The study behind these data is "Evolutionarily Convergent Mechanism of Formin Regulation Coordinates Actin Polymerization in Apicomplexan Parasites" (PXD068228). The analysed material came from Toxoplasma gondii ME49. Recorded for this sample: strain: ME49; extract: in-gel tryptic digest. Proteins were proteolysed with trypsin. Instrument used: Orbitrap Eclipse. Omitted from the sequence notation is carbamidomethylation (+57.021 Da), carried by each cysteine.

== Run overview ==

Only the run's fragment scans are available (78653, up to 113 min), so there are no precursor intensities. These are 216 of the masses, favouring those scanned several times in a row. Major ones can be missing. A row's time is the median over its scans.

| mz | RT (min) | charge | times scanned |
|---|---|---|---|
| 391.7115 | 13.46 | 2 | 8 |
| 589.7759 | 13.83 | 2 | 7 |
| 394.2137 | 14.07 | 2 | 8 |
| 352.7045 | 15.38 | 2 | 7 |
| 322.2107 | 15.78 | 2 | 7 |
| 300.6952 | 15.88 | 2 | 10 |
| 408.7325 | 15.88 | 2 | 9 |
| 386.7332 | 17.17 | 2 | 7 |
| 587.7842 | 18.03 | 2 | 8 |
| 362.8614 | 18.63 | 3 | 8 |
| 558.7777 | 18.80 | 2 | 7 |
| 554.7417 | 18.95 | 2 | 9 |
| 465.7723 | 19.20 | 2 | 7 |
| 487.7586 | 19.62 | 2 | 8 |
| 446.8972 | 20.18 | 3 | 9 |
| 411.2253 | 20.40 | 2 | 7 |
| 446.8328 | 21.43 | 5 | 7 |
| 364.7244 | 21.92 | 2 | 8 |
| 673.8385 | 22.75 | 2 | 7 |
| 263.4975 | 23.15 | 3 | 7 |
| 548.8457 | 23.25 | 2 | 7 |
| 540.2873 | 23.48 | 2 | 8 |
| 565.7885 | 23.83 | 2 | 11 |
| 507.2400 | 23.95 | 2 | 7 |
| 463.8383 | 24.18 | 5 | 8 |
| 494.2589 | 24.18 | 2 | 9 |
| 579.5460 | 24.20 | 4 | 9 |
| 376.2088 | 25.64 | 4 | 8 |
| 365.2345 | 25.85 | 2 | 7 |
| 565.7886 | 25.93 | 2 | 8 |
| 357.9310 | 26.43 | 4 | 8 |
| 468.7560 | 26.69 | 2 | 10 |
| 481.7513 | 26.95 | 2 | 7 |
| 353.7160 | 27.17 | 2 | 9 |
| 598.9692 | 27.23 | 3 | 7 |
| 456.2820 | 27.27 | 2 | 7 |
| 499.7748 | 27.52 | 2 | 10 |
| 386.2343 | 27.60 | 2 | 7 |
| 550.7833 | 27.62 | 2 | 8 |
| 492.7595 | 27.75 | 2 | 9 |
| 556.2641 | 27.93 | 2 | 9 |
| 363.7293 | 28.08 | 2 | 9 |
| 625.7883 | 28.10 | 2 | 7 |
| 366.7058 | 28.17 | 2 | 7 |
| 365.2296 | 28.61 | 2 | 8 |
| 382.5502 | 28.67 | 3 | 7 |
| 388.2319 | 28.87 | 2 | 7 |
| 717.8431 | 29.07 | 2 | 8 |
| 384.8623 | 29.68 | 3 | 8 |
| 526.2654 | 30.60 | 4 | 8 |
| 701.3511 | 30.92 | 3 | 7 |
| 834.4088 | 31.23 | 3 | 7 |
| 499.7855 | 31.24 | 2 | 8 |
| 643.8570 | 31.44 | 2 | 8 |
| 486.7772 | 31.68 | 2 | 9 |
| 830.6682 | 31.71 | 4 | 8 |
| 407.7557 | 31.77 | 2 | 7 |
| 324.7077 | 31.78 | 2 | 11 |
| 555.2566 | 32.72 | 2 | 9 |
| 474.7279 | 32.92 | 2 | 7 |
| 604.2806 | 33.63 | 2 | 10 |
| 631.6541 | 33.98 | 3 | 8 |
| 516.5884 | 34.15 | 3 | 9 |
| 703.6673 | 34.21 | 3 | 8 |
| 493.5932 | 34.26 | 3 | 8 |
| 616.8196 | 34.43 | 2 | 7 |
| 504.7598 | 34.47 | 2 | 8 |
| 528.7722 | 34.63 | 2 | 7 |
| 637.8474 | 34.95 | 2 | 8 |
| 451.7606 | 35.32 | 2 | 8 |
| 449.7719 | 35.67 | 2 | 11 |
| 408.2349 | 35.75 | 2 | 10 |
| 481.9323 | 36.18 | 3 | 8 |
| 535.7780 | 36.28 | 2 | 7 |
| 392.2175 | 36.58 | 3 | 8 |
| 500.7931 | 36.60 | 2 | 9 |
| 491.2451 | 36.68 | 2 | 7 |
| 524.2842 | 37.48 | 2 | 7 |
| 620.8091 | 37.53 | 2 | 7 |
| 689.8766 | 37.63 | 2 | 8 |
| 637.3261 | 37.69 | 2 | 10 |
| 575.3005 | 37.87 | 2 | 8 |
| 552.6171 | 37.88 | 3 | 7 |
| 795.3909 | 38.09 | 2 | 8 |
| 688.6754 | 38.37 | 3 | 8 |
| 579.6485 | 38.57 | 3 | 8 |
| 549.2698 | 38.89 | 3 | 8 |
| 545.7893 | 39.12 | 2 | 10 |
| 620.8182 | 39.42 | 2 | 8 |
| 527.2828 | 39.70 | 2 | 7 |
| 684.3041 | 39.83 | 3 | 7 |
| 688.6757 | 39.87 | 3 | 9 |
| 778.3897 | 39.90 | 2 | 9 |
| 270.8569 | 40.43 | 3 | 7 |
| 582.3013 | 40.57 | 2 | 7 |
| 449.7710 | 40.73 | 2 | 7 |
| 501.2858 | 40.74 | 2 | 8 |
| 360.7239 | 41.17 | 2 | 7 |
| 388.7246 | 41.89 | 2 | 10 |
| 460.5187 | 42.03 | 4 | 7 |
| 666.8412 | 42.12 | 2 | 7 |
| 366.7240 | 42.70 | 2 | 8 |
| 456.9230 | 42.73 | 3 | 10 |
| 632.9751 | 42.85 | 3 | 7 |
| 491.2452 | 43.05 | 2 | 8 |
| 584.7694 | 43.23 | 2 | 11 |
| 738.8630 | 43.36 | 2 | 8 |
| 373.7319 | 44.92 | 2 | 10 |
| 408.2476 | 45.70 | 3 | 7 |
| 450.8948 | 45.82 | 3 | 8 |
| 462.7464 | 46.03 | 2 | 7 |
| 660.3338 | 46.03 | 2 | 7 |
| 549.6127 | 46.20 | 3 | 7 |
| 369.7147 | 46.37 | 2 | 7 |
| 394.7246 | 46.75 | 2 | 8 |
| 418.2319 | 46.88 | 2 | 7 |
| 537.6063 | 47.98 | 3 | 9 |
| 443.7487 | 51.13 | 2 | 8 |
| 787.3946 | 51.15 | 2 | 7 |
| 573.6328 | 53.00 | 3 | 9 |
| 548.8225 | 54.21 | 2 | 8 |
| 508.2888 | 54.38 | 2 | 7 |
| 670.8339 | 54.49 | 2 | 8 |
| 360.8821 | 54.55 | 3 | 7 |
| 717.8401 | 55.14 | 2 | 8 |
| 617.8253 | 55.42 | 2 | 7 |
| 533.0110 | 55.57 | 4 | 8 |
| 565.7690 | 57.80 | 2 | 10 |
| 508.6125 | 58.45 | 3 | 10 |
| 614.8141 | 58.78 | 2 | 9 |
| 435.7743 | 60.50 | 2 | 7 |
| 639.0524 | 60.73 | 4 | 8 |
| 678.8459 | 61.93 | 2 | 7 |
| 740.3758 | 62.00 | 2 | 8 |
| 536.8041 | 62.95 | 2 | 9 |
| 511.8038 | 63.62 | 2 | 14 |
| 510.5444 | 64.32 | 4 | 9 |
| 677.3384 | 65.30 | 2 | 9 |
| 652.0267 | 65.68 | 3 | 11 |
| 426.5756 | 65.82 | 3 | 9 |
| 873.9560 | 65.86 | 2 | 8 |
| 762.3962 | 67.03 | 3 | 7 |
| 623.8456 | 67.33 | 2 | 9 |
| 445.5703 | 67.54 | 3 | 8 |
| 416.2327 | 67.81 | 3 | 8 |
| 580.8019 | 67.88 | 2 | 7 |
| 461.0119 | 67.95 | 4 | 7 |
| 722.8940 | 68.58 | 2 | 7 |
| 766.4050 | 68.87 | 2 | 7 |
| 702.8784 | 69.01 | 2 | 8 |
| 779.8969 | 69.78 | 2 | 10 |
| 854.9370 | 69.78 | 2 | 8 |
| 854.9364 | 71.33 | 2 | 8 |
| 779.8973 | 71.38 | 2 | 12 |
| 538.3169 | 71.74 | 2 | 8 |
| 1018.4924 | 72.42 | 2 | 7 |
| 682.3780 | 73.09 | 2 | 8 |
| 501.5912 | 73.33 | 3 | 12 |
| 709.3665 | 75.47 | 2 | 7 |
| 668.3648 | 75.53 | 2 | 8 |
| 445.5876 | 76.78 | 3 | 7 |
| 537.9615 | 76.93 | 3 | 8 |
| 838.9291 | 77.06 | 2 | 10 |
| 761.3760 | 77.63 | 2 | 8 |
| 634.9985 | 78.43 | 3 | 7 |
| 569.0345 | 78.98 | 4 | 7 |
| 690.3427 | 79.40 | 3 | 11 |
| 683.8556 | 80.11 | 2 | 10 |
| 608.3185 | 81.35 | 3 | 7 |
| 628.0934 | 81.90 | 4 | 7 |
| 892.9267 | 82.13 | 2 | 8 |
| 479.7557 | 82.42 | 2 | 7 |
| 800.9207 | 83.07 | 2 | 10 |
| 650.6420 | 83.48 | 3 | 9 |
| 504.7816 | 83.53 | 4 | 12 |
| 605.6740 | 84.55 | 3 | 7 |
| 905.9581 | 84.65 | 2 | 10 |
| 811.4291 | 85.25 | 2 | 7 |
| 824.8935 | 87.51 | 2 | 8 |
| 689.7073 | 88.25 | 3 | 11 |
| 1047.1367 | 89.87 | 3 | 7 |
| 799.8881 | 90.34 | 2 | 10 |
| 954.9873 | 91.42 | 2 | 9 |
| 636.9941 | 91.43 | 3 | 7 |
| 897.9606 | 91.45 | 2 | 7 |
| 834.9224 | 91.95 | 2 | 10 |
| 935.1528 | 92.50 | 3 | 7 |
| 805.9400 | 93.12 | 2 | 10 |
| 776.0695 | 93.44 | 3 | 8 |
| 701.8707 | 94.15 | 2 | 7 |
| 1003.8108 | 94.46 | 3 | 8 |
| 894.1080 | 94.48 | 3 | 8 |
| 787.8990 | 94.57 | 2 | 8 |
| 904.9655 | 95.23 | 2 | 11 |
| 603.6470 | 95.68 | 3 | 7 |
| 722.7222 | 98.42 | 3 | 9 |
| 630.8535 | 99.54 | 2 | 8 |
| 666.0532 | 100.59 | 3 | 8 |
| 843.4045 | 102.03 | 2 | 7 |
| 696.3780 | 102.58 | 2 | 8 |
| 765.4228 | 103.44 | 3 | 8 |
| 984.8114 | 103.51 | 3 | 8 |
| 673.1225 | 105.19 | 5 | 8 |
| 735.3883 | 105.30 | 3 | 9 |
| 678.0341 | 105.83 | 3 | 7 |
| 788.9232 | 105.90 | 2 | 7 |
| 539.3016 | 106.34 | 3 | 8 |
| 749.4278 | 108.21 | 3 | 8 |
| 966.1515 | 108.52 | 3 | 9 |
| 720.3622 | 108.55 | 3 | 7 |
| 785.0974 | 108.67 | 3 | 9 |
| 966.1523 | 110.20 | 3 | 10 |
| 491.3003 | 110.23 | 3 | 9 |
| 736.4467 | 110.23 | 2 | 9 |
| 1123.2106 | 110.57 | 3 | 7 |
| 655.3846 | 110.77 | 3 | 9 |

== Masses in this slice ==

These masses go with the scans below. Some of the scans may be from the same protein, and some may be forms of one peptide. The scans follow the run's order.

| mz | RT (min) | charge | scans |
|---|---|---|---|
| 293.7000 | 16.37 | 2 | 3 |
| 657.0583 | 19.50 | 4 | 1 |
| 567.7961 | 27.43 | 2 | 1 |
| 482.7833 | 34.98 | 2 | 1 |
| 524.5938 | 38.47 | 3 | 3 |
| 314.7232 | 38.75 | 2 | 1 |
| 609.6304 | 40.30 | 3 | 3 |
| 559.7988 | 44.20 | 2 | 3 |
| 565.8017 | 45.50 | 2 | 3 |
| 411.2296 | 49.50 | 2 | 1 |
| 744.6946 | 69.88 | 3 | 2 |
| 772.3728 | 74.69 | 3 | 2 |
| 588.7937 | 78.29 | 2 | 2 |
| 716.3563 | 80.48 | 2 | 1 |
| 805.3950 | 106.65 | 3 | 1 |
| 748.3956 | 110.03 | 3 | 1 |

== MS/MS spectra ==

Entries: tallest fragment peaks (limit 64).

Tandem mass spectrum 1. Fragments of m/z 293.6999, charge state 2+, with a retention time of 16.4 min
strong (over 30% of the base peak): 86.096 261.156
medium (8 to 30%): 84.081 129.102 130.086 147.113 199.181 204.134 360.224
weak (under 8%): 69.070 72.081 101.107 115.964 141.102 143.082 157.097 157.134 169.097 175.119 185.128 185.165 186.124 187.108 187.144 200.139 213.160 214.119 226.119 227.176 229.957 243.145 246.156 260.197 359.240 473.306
Likeliest peptide: no peptide assigned

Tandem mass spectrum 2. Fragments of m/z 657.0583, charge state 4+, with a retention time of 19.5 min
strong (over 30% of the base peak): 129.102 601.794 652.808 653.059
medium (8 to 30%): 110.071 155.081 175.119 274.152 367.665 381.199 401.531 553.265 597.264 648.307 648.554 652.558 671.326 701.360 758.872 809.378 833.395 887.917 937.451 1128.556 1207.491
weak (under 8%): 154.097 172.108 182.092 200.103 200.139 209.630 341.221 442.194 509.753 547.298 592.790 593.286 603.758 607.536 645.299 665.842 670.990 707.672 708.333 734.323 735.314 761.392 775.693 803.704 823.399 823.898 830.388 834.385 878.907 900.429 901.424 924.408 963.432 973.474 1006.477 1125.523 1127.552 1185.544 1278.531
Likeliest peptide: QATGEQHVEEDAKPSAADVDESRR
Assignment confidence: 0.99
Lower-ranked matches: n/a
Peak labels: 175.12 is y1, 209.63 is y3++, 547.30 is y4, 274.15 is y4++, 761.39 is y6, 381.20 is y6++, 509.75 is y9++, 553.27 is y10++, 601.79 is y11++, 401.53 is y11+++, 665.84 is y12++, 701.36 is y13++, 758.87 is y14++, 823.40 is y15++, 887.92 is y16++, 937.45 is y17++, 670.99 is y18+++, 775.69 is y21+++, 809.38 is y22+++, 200.10 is b2, 645.30 is y5-NH3, 1185.54 is y11-NH3, 592.79 is y11-H2O++, 593.29 is y11-NH3++, 878.91 is y16-H2O++, 1125.52 is y20-H2O++, 182.09 is b2-H2O, 597.26 is b6-H2O, 734.32 is b7-H2O, 735.31 is b7-NH3, 367.67 is b7-H2O++, 833.40 is b8-H2O, 834.39 is b8-NH3, 1207.49 is b11-NH3, 603.76 is b11-H2O++, 1278.53 is b12-NH3, 924.41 is b18-NH3++, 172.11 is a2, 652.56 is parent-H2O++++, 652.81 is parent-NH3++++, 200.14 is int. AK, 442.19 is int. PSAAD, 110.07 is H immonium, 653.06 is parent-NH3++++ isotope, 671.33 is y18+++ isotope, 823.90 is y15++ isotope

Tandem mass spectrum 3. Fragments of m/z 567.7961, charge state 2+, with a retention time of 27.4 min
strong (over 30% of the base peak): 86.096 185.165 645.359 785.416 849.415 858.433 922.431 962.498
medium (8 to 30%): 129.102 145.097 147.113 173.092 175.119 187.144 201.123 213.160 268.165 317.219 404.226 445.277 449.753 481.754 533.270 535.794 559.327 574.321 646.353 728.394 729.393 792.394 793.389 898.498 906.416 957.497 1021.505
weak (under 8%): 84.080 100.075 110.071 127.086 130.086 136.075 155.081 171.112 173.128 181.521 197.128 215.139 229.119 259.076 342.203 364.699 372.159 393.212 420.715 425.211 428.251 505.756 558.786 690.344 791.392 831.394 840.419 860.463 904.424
Likeliest peptide: IVEM(ox)LETQR
Assignment confidence: 0.99
Lower-ranked matches: n/a
Peak labels: 175.12 is y1, 404.23 is y3, 533.27 is y4, 646.35 is y5, 793.39 is y6, 922.43 is y7, 1021.51 is y8, 213.16 is b2, 342.20 is b3, 729.39 is y6-CH4SO, 858.43 is y7-CH4SO, 904.42 is y7-H2O, 957.50 is y8-CH4SO, 185.17 is a2, 535.79 is parent-CH4SO++, 558.79 is parent-H2O++, 86.10 is L/I immonium

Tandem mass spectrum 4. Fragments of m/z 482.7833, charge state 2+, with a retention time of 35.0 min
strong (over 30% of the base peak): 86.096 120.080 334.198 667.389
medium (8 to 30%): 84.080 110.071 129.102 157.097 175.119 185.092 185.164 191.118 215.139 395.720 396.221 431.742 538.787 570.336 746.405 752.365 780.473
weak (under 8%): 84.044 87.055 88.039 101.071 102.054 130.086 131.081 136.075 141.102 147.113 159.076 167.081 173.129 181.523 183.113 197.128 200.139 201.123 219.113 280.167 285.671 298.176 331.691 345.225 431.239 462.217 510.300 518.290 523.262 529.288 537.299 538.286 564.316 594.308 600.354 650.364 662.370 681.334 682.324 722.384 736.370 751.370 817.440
Likeliest peptide: SPLPPQGLR
Assignment confidence: 0.99
Lower-ranked matches: n/a
Peak labels: 175.12 is y1, 345.23 is y3, 570.34 is y5, 285.67 is y5++, 667.39 is y6, 334.20 is y6++, 780.47 is y7, 185.09 is b2, 298.18 is b3, 650.36 is y6-NH3, 167.08 is b2-H2O, 280.17 is b3-H2O, 157.10 is a2, 396.22 is int. PQGL, 84.04 is Q-NH3 immonium, 86.10 is L/I immonium, 101.07 is Q immonium

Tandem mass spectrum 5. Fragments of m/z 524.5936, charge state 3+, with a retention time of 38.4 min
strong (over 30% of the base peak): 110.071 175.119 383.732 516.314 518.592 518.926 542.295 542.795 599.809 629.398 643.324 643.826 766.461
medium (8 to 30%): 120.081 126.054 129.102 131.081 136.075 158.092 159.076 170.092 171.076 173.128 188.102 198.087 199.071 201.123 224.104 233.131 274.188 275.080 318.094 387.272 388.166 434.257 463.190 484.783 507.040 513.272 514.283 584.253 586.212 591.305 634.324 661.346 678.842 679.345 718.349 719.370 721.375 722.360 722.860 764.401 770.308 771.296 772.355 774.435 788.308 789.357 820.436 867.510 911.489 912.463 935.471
Likeliest peptide: QSASDDTTHLELVR
Assignment confidence: 0.99
Lower-ranked matches: n/a
Peak labels: 175.12 is y1, 274.19 is y2, 387.27 is y3, 516.31 is y4, 629.40 is y5, 766.46 is y6, 383.73 is y6++, 867.51 is y7, 434.26 is y7++, 484.78 is y8++, 542.30 is y9++, 599.81 is y10++, 643.32 is y11++, 678.84 is y12++, 722.36 is y13++, 158.09 is y1-NH3, 634.32 is y11-H2O++, 198.09 is b2-H2O, 199.07 is b2-NH3, 586.21 is b6-H2O, 788.31 is b8-H2O, 463.19 is b9-H2O++, 584.25 is b11-H2O++, 188.10 is a2, 518.59 is parent-H2O+++, 518.93 is parent-NH3+++, 131.08 is int. SA-CO, 159.08 is int. SA, 318.09 is int. SDD, 110.07 is H immonium, 542.80 is y9++ isotope, 643.83 is y11++ isotope, 679.35 is y12++ isotope, 722.86 is y13++ isotope

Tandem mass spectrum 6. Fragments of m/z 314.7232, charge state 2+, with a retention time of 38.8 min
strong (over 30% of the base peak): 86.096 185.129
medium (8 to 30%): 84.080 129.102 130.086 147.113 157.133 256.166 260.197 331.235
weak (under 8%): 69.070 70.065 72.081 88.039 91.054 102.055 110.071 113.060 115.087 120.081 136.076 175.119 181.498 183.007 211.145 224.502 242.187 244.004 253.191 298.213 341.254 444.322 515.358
Likeliest peptide: no peptide assigned

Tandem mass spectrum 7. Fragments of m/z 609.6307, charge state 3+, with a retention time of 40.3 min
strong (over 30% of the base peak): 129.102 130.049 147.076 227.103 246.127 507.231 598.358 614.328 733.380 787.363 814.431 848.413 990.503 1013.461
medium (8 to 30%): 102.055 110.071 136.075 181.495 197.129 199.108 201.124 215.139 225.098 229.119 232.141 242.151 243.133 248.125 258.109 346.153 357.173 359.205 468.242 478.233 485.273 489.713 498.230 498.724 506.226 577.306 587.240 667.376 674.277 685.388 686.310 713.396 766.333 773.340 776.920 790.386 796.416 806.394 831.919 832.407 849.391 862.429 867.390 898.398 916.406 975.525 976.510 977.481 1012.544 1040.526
Likeliest peptide: KLDQLSEPEISHSDTQ
Assignment confidence: 0.99
Lower-ranked matches: n/a
Peak labels: 147.08 is y1, 248.13 is y2, 587.24 is y5, 674.28 is y6, 787.36 is y7, 916.41 is y8, 1013.46 is y9, 507.23 is y9++, 485.27 is b4, 598.36 is b5, 685.39 is b6, 814.43 is b7, 1040.53 is b9, 577.31 is b10++, 790.39 is b14++, 130.05 is y1-NH3, 898.40 is y8-H2O, 498.23 is y9-H2O++, 498.72 is y9-NH3++, 468.24 is b4-NH3, 667.38 is b6-H2O, 796.42 is b7-H2O, 199.11 is int. EP-CO, 201.12 is int. LS, 215.14 is int. EI-CO, 225.10 is int. SH, 227.10 is int. EP, 229.12 is int. LD, 242.15 is int. QL, 243.13 is int. EI, 102.06 is E immonium, 110.07 is H immonium

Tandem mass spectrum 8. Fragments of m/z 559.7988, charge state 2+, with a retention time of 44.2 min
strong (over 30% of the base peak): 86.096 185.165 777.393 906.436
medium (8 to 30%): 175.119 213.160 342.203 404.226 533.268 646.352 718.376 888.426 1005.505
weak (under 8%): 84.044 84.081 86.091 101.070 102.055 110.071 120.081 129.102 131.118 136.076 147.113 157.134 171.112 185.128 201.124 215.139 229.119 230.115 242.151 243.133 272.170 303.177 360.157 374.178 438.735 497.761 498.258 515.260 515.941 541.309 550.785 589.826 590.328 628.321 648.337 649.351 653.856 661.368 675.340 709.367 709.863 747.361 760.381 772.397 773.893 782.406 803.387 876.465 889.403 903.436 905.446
Relative to scan 3, the neutral mass is about 15.99 Da lighter. Shared peaks include scan 3's b2, b3, y1, y3, y4 and y5. Shifted by that mass: that scan's y6 to 777.39, y7 to 906.44, y8 to 1005.51.
Likeliest peptide: IVEMLETQR
Assignment confidence: 0.99
Lower-ranked matches: n/a
Peak labels: 175.12 is y1, 303.18 is y2, 404.23 is y3, 533.27 is y4, 646.35 is y5, 777.39 is y6, 906.44 is y7, 1005.51 is y8, 213.16 is b2, 342.20 is b3, 515.26 is y4-H2O, 888.43 is y7-H2O, 889.40 is y7-NH3, 185.17 is a2, 201.12 is int. VE-CO, 215.14 is int. LE-CO, 229.12 is int. VE, 230.12 is int. TQ, 243.13 is int. LE, 360.16 is int. VEM, 84.04 is E-H2O immonium, 86.10 is L/I immonium, 101.07 is Q immonium, 102.06 is E immonium

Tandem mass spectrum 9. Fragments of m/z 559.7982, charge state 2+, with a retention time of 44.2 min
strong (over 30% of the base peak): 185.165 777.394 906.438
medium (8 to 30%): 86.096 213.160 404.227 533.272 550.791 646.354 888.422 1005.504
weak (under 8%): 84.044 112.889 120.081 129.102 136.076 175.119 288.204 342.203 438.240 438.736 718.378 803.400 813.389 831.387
Same precursor as scan 8 and at about the same time. Shared peaks include that scan's b3, y1, y3, y4, y5, y6, y7 and y8.
Likeliest peptide: IVEMLETQR
Assignment confidence: 0.99
Lower-ranked matches: n/a
Peak labels: 175.12 is y1, 404.23 is y3, 533.27 is y4, 646.35 is y5, 777.39 is y6, 906.44 is y7, 1005.50 is y8, 213.16 is b2, 342.20 is b3, 888.42 is y7-H2O, 185.17 is a2, 550.79 is parent-H2O++, 84.04 is E-H2O immonium, 86.10 is L/I immonium

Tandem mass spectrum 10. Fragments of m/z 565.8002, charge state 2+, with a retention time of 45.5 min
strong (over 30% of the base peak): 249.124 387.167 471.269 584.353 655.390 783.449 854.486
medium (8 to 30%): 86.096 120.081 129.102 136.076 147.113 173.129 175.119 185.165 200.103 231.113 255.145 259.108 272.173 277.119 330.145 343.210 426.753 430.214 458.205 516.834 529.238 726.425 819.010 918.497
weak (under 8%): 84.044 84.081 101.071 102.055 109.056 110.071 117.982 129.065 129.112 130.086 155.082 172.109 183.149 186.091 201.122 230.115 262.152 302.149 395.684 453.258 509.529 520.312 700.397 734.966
Likeliest peptide: EFAGAALQAPR
Assignment confidence: 0.99
Lower-ranked matches: n/a
Peak labels: 175.12 is y1, 272.17 is y2, 343.21 is y3, 471.27 is y4, 584.35 is y5, 655.39 is y6, 726.43 is y7, 783.45 is y8, 854.49 is y9, 277.12 is b2, 255.15 is y2-NH3, 453.26 is y4-H2O, 259.11 is b2-H2O, 330.15 is b3-H2O, 387.17 is b4-H2O, 458.21 is b5-H2O, 529.24 is b6-H2O, 102.06 is a1, 249.12 is a2, 129.07 is int. AG, 172.11 is int. QA-CO, 200.10 is int. QA, 84.04 is E-H2O immonium, 86.10 is L/I immonium, 101.07 is Q immonium, 120.08 is F immonium

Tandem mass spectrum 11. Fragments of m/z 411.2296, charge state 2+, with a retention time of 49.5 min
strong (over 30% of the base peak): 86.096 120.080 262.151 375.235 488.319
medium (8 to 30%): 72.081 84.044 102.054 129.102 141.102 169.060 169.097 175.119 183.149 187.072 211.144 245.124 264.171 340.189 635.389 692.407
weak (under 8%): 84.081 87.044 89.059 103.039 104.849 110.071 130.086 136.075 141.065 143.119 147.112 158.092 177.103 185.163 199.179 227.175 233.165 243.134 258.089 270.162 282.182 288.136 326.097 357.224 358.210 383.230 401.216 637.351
Likeliest peptide: EGFLLSR
Assignment confidence: 0.99
Lower-ranked matches: n/a
Peak labels: 175.12 is y1, 262.15 is y2, 375.24 is y3, 488.32 is y4, 635.39 is y5, 692.41 is y6, 187.07 is b2, 158.09 is y1-NH3, 245.12 is y2-NH3, 357.22 is y3-H2O, 358.21 is y3-NH3, 169.06 is b2-H2O, 102.05 is a1, 199.18 is int. LL-CO, 227.18 is int. LL, 84.04 is E-H2O immonium, 86.10 is L/I immonium, 120.08 is F immonium

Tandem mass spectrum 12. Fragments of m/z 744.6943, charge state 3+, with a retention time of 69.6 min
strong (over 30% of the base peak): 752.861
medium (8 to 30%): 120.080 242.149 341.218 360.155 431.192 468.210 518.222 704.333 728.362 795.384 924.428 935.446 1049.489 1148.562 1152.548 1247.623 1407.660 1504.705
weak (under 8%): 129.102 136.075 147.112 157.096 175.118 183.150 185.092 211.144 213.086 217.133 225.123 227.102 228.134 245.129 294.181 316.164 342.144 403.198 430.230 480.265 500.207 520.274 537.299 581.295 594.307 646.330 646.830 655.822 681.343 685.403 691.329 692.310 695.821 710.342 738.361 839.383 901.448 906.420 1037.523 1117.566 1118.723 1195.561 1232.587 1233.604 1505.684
Likeliest peptide: DPFASPLPPSADIEGGSGGPAHR
Assignment confidence: 0.99
Lower-ranked matches: n/a
Peak labels: 175.12 is y1, 480.27 is y4, 594.31 is y6, 681.34 is y7, 738.36 is y8, 795.38 is y9, 924.43 is y10, 1037.52 is y11, 1152.55 is y12, 1407.66 is y15, 704.33 is y15++, 1504.71 is y16, 752.86 is y16++, 901.45 is y19++, 213.09 is b2, 360.16 is b3, 431.19 is b4, 518.22 is b5, 728.36 is b7, 1195.56 is b12, 906.42 is y10-H2O, 695.82 is y15-NH3++, 342.14 is b3-H2O, 500.21 is b5-H2O, 710.34 is b7-H2O, 185.09 is a2, 403.20 is a4, 183.15 is int. PL-CO, 211.14 is int. PL, 217.13 is int. PF-CO, 245.13 is int. PF, 316.16 is int. PFA, 468.21 is int. PPSAD, 581.30 is int. PPSADI, 120.08 is F immonium

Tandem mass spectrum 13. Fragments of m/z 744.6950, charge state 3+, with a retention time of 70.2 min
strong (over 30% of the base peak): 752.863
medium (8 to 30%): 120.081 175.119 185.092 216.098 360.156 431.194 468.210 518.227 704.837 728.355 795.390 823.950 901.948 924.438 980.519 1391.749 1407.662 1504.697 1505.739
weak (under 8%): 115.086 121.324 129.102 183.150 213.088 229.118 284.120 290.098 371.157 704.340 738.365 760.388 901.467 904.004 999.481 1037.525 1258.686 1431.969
The same precursor as scan 12. The peaks in common include that scan's y8, y9, y10, y11, y15, y15++, y16 and y16++.
Likeliest peptide: DPFASPLPPSADIEGGSGGPAHR
Assignment confidence: 0.99
Lower-ranked matches: n/a
Peak labels: 175.12 is y1, 738.37 is y8, 795.39 is y9, 924.44 is y10, 1037.53 is y11, 1407.66 is y15, 704.34 is y15++, 1504.70 is y16, 752.86 is y16++, 213.09 is b2, 360.16 is b3, 431.19 is b4, 518.23 is b5, 728.36 is b7, 185.09 is a2, 229.12 is int. DI, 371.16 is int. PSAD, 468.21 is int. PPSAD, 120.08 is F immonium, 704.84 is y15++ isotope

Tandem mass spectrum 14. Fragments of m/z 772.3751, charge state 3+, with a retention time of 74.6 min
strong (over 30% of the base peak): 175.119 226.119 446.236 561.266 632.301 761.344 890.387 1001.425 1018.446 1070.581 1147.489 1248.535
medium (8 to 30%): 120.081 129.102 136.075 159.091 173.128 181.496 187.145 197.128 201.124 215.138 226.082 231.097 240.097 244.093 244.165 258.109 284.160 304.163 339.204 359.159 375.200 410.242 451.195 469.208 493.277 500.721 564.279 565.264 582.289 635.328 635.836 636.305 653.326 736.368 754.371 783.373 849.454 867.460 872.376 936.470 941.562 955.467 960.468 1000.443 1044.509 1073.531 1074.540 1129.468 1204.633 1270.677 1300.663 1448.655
Likeliest peptide: ENPQLATISLTEQEEADAAER
Assignment confidence: 0.99
Lower-ranked matches: n/a
Peak labels: 175.12 is y1, 304.16 is y2, 375.20 is y3, 446.24 is y4, 561.27 is y5, 632.30 is y6, 761.34 is y7, 890.39 is y8, 1018.45 is y9, 1147.49 is y10, 1248.54 is y11, 1448.66 is y13, 244.09 is b2, 469.21 is b4, 582.29 is b5, 653.33 is b6, 754.37 is b7, 867.46 is b8, 872.38 is y8-H2O, 1000.44 is y9-H2O, 1001.43 is y9-NH3, 500.72 is y9-H2O++, 1129.47 is y10-H2O, 226.08 is b2-H2O, 451.20 is b4-H2O, 564.28 is b5-H2O, 565.26 is b5-NH3, 636.31 is b6-NH3, 736.37 is b7-H2O, 849.45 is b8-H2O, 173.13 is int. IS-CO, 187.15 is int. TI-CO, 197.13 is int. TI-H2O, 201.12 is int. IS, 215.14 is int. TI, 226.12 is int. PQ, 231.10 is int. TE, 240.10 is int. EQ-H2O, 258.11 is int. EQ, 339.20 is int. PQL, 359.16 is int. TEQ, 410.24 is int. PQLA

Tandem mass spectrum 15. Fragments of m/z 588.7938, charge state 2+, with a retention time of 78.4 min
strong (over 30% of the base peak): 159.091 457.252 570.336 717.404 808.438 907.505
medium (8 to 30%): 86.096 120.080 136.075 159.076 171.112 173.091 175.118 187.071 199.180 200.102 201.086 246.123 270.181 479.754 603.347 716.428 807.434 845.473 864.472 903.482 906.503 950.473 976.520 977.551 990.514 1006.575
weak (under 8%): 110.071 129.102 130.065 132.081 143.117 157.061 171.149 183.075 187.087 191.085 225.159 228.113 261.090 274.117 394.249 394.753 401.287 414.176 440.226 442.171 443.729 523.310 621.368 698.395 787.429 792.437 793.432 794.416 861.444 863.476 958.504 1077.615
Likeliest peptide: DASWFLPNAR
Assignment confidence: 0.99
Lower-ranked matches: n/a
Peak labels: 175.12 is y1, 457.25 is y4, 570.34 is y5, 717.40 is y6, 903.48 is y7, 990.51 is y8, 187.07 is b2, 440.23 is y4-NH3, 443.73 is y7-NH3++, 442.17 is b4-H2O, 159.08 is a2, 246.12 is int. SW-CO, 274.12 is int. SW, 86.10 is L/I immonium, 120.08 is F immonium, 159.09 is W immonium

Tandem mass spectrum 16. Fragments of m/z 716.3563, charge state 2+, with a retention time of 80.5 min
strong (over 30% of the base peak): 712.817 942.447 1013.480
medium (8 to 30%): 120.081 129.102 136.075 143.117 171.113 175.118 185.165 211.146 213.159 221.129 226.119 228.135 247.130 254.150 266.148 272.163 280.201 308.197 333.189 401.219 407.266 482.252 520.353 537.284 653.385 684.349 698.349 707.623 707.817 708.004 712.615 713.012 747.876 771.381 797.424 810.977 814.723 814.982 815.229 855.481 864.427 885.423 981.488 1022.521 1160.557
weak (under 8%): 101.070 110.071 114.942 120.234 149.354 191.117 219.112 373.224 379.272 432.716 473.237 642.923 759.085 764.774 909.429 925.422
Likeliest peptide: GLTFAGNSFGFSAR
Assignment confidence: 0.99
Lower-ranked matches: n/a
Peak labels: 175.12 is y1, 333.19 is y3, 537.28 is y5, 684.35 is y6, 771.38 is y7, 885.42 is y8, 942.45 is y9, 1013.48 is y10, 1160.56 is y11, 171.11 is b2, 272.16 is b3, 925.42 is y9-NH3, 254.15 is b3-H2O, 401.22 is b4-H2O, 143.12 is a2, 191.12 is int. FA-CO, 219.11 is int. FA, 120.08 is F immonium

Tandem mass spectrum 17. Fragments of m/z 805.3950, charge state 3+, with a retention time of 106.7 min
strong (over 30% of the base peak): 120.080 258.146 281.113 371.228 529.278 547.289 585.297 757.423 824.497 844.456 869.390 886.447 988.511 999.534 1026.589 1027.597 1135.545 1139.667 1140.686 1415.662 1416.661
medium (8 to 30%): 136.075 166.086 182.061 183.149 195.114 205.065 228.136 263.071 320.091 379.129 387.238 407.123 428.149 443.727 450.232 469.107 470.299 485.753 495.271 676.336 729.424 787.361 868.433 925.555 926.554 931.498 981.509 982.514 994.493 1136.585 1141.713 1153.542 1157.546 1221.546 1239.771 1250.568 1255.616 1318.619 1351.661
Likeliest peptide: VQAATNPFGIPPPPSAPLSSGM(ox)DF
Assignment confidence: 0.90
Lower-ranked matches: n/a
Peak labels: 166.09 is y1, 281.11 is y2, 428.15 is y3, 1221.55 is y12, 1318.62 is y13, 1415.66 is y14, 228.14 is b2, 585.30 is b6, 886.45 is b9, 999.53 is b10, 1157.55 is y12-CH4SO, 1351.66 is y14-CH4SO, 868.43 is b9-H2O, 981.51 is b10-H2O, 982.51 is b10-NH3, 320.09 is int. GM(ox)D, 379.13 is int. SSGM(ox), 407.12 is int. SGM(ox)D, 547.29 is int. PPPPSA, 120.08 is F immonium, 1416.66 is y14 isotope

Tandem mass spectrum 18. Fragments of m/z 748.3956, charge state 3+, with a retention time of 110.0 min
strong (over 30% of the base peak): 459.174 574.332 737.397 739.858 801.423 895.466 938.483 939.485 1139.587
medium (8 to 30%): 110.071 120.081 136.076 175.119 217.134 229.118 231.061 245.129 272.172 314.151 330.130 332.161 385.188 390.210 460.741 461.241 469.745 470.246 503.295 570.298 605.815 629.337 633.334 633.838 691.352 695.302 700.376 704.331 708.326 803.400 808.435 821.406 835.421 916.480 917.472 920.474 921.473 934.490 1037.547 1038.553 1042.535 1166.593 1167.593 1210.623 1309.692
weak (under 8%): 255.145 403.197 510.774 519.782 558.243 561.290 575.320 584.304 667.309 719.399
Likeliest peptide: VSQYTELLVAPFSAYALTNR
Assignment confidence: 0.99
Lower-ranked matches: n/a
Peak labels: 175.12 is y1, 390.21 is y3, 503.30 is y4, 574.33 is y5, 737.40 is y6, 808.44 is y7, 895.47 is y8, 1042.54 is y9, 1139.59 is y10, 570.30 is y10++, 1210.62 is y11, 605.82 is y11++, 1309.69 is y12, 708.33 is b6, 821.41 is b7, 934.49 is b8, 561.29 is y10-H2O++, 803.40 is b7-H2O, 916.48 is b8-H2O, 917.47 is b8-NH3, 217.13 is int. PF-CO, 245.13 is int. PF, 314.15 is int. PFS-H2O, 332.16 is int. PFS, 403.20 is int. APFS, 120.08 is F immonium, 136.08 is Y immonium

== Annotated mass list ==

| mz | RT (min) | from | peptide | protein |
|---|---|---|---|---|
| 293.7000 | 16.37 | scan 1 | unknown | - |
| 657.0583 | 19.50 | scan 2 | QATGEQHVEEDAKPSAADVDESRR | Uncharacterized protein (S8GJI9) |
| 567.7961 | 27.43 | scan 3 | IVEM(ox)LETQR | Transmembrane protein (S8F0M7) |
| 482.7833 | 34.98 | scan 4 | SPLPPQGLR | Uncharacterized protein (S8GJI9) |
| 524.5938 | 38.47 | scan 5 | QSASDDTTHLELVR | Transmembrane protein (S8F0M7) |
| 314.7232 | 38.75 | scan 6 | unknown | - |
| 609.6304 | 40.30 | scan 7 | KLDQLSEPEISHSDTQ | Transmembrane protein (S8F0M7) |
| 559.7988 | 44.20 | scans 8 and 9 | IVEMLETQR | Transmembrane protein (S8F0M7) |
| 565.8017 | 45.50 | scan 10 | EFAGAALQAPR | Transmembrane protein (S8F0M7) |
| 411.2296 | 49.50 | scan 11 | EGFLLSR | Glutamic acid-rcih protein, putative (S8F8N4) |
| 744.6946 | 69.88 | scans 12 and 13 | DPFASPLPPSADIEGGSGGPAHR | Uncharacterized protein (S8GJI9) |
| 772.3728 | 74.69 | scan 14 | ENPQLATISLTEQEEADAAER | Transmembrane protein (S8F0M7) |
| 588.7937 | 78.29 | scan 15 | DASWFLPNAR | Transmembrane protein (S8F0M7) |
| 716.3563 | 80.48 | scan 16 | GLTFAGNSFGFSAR | Uncharacterized protein (S8GJI9) |
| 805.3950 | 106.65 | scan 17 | VQAATNPFGIPPPPSAPLSSGM(ox)DF | Uncharacterized protein (S8GJI9) |
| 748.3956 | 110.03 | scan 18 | VSQYTELLVAPFSAYALTNR | Glutamic acid-rcih protein, putative (S8F8N4) |

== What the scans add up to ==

- Scans 2, 4, 12, 13, 16 and 17: 5 peptides of Uncharacterized protein (TGME49_221870, S8GJI9). These scans cover residues 983-996, 1031-1054, 1145-1176 and 1350-1373 of its 1373 residues.
- Scans 3, 5, 7, 8, 9, 10, 14 and 15: 6 peptides of Transmembrane protein (TGME49_225160, S8F0M7). These scans cover residues 103-116, 197-206, 231-239, 259-279, 309-319 and 386-401 of its 401 residues.
- Scans 11 and 18: 2 peptides of Glutamic acid-rcih protein, putative (TGME49_209880, S8F8N4). These scans cover residues 4837-4843 and 4920-4939 of its 4971 residues.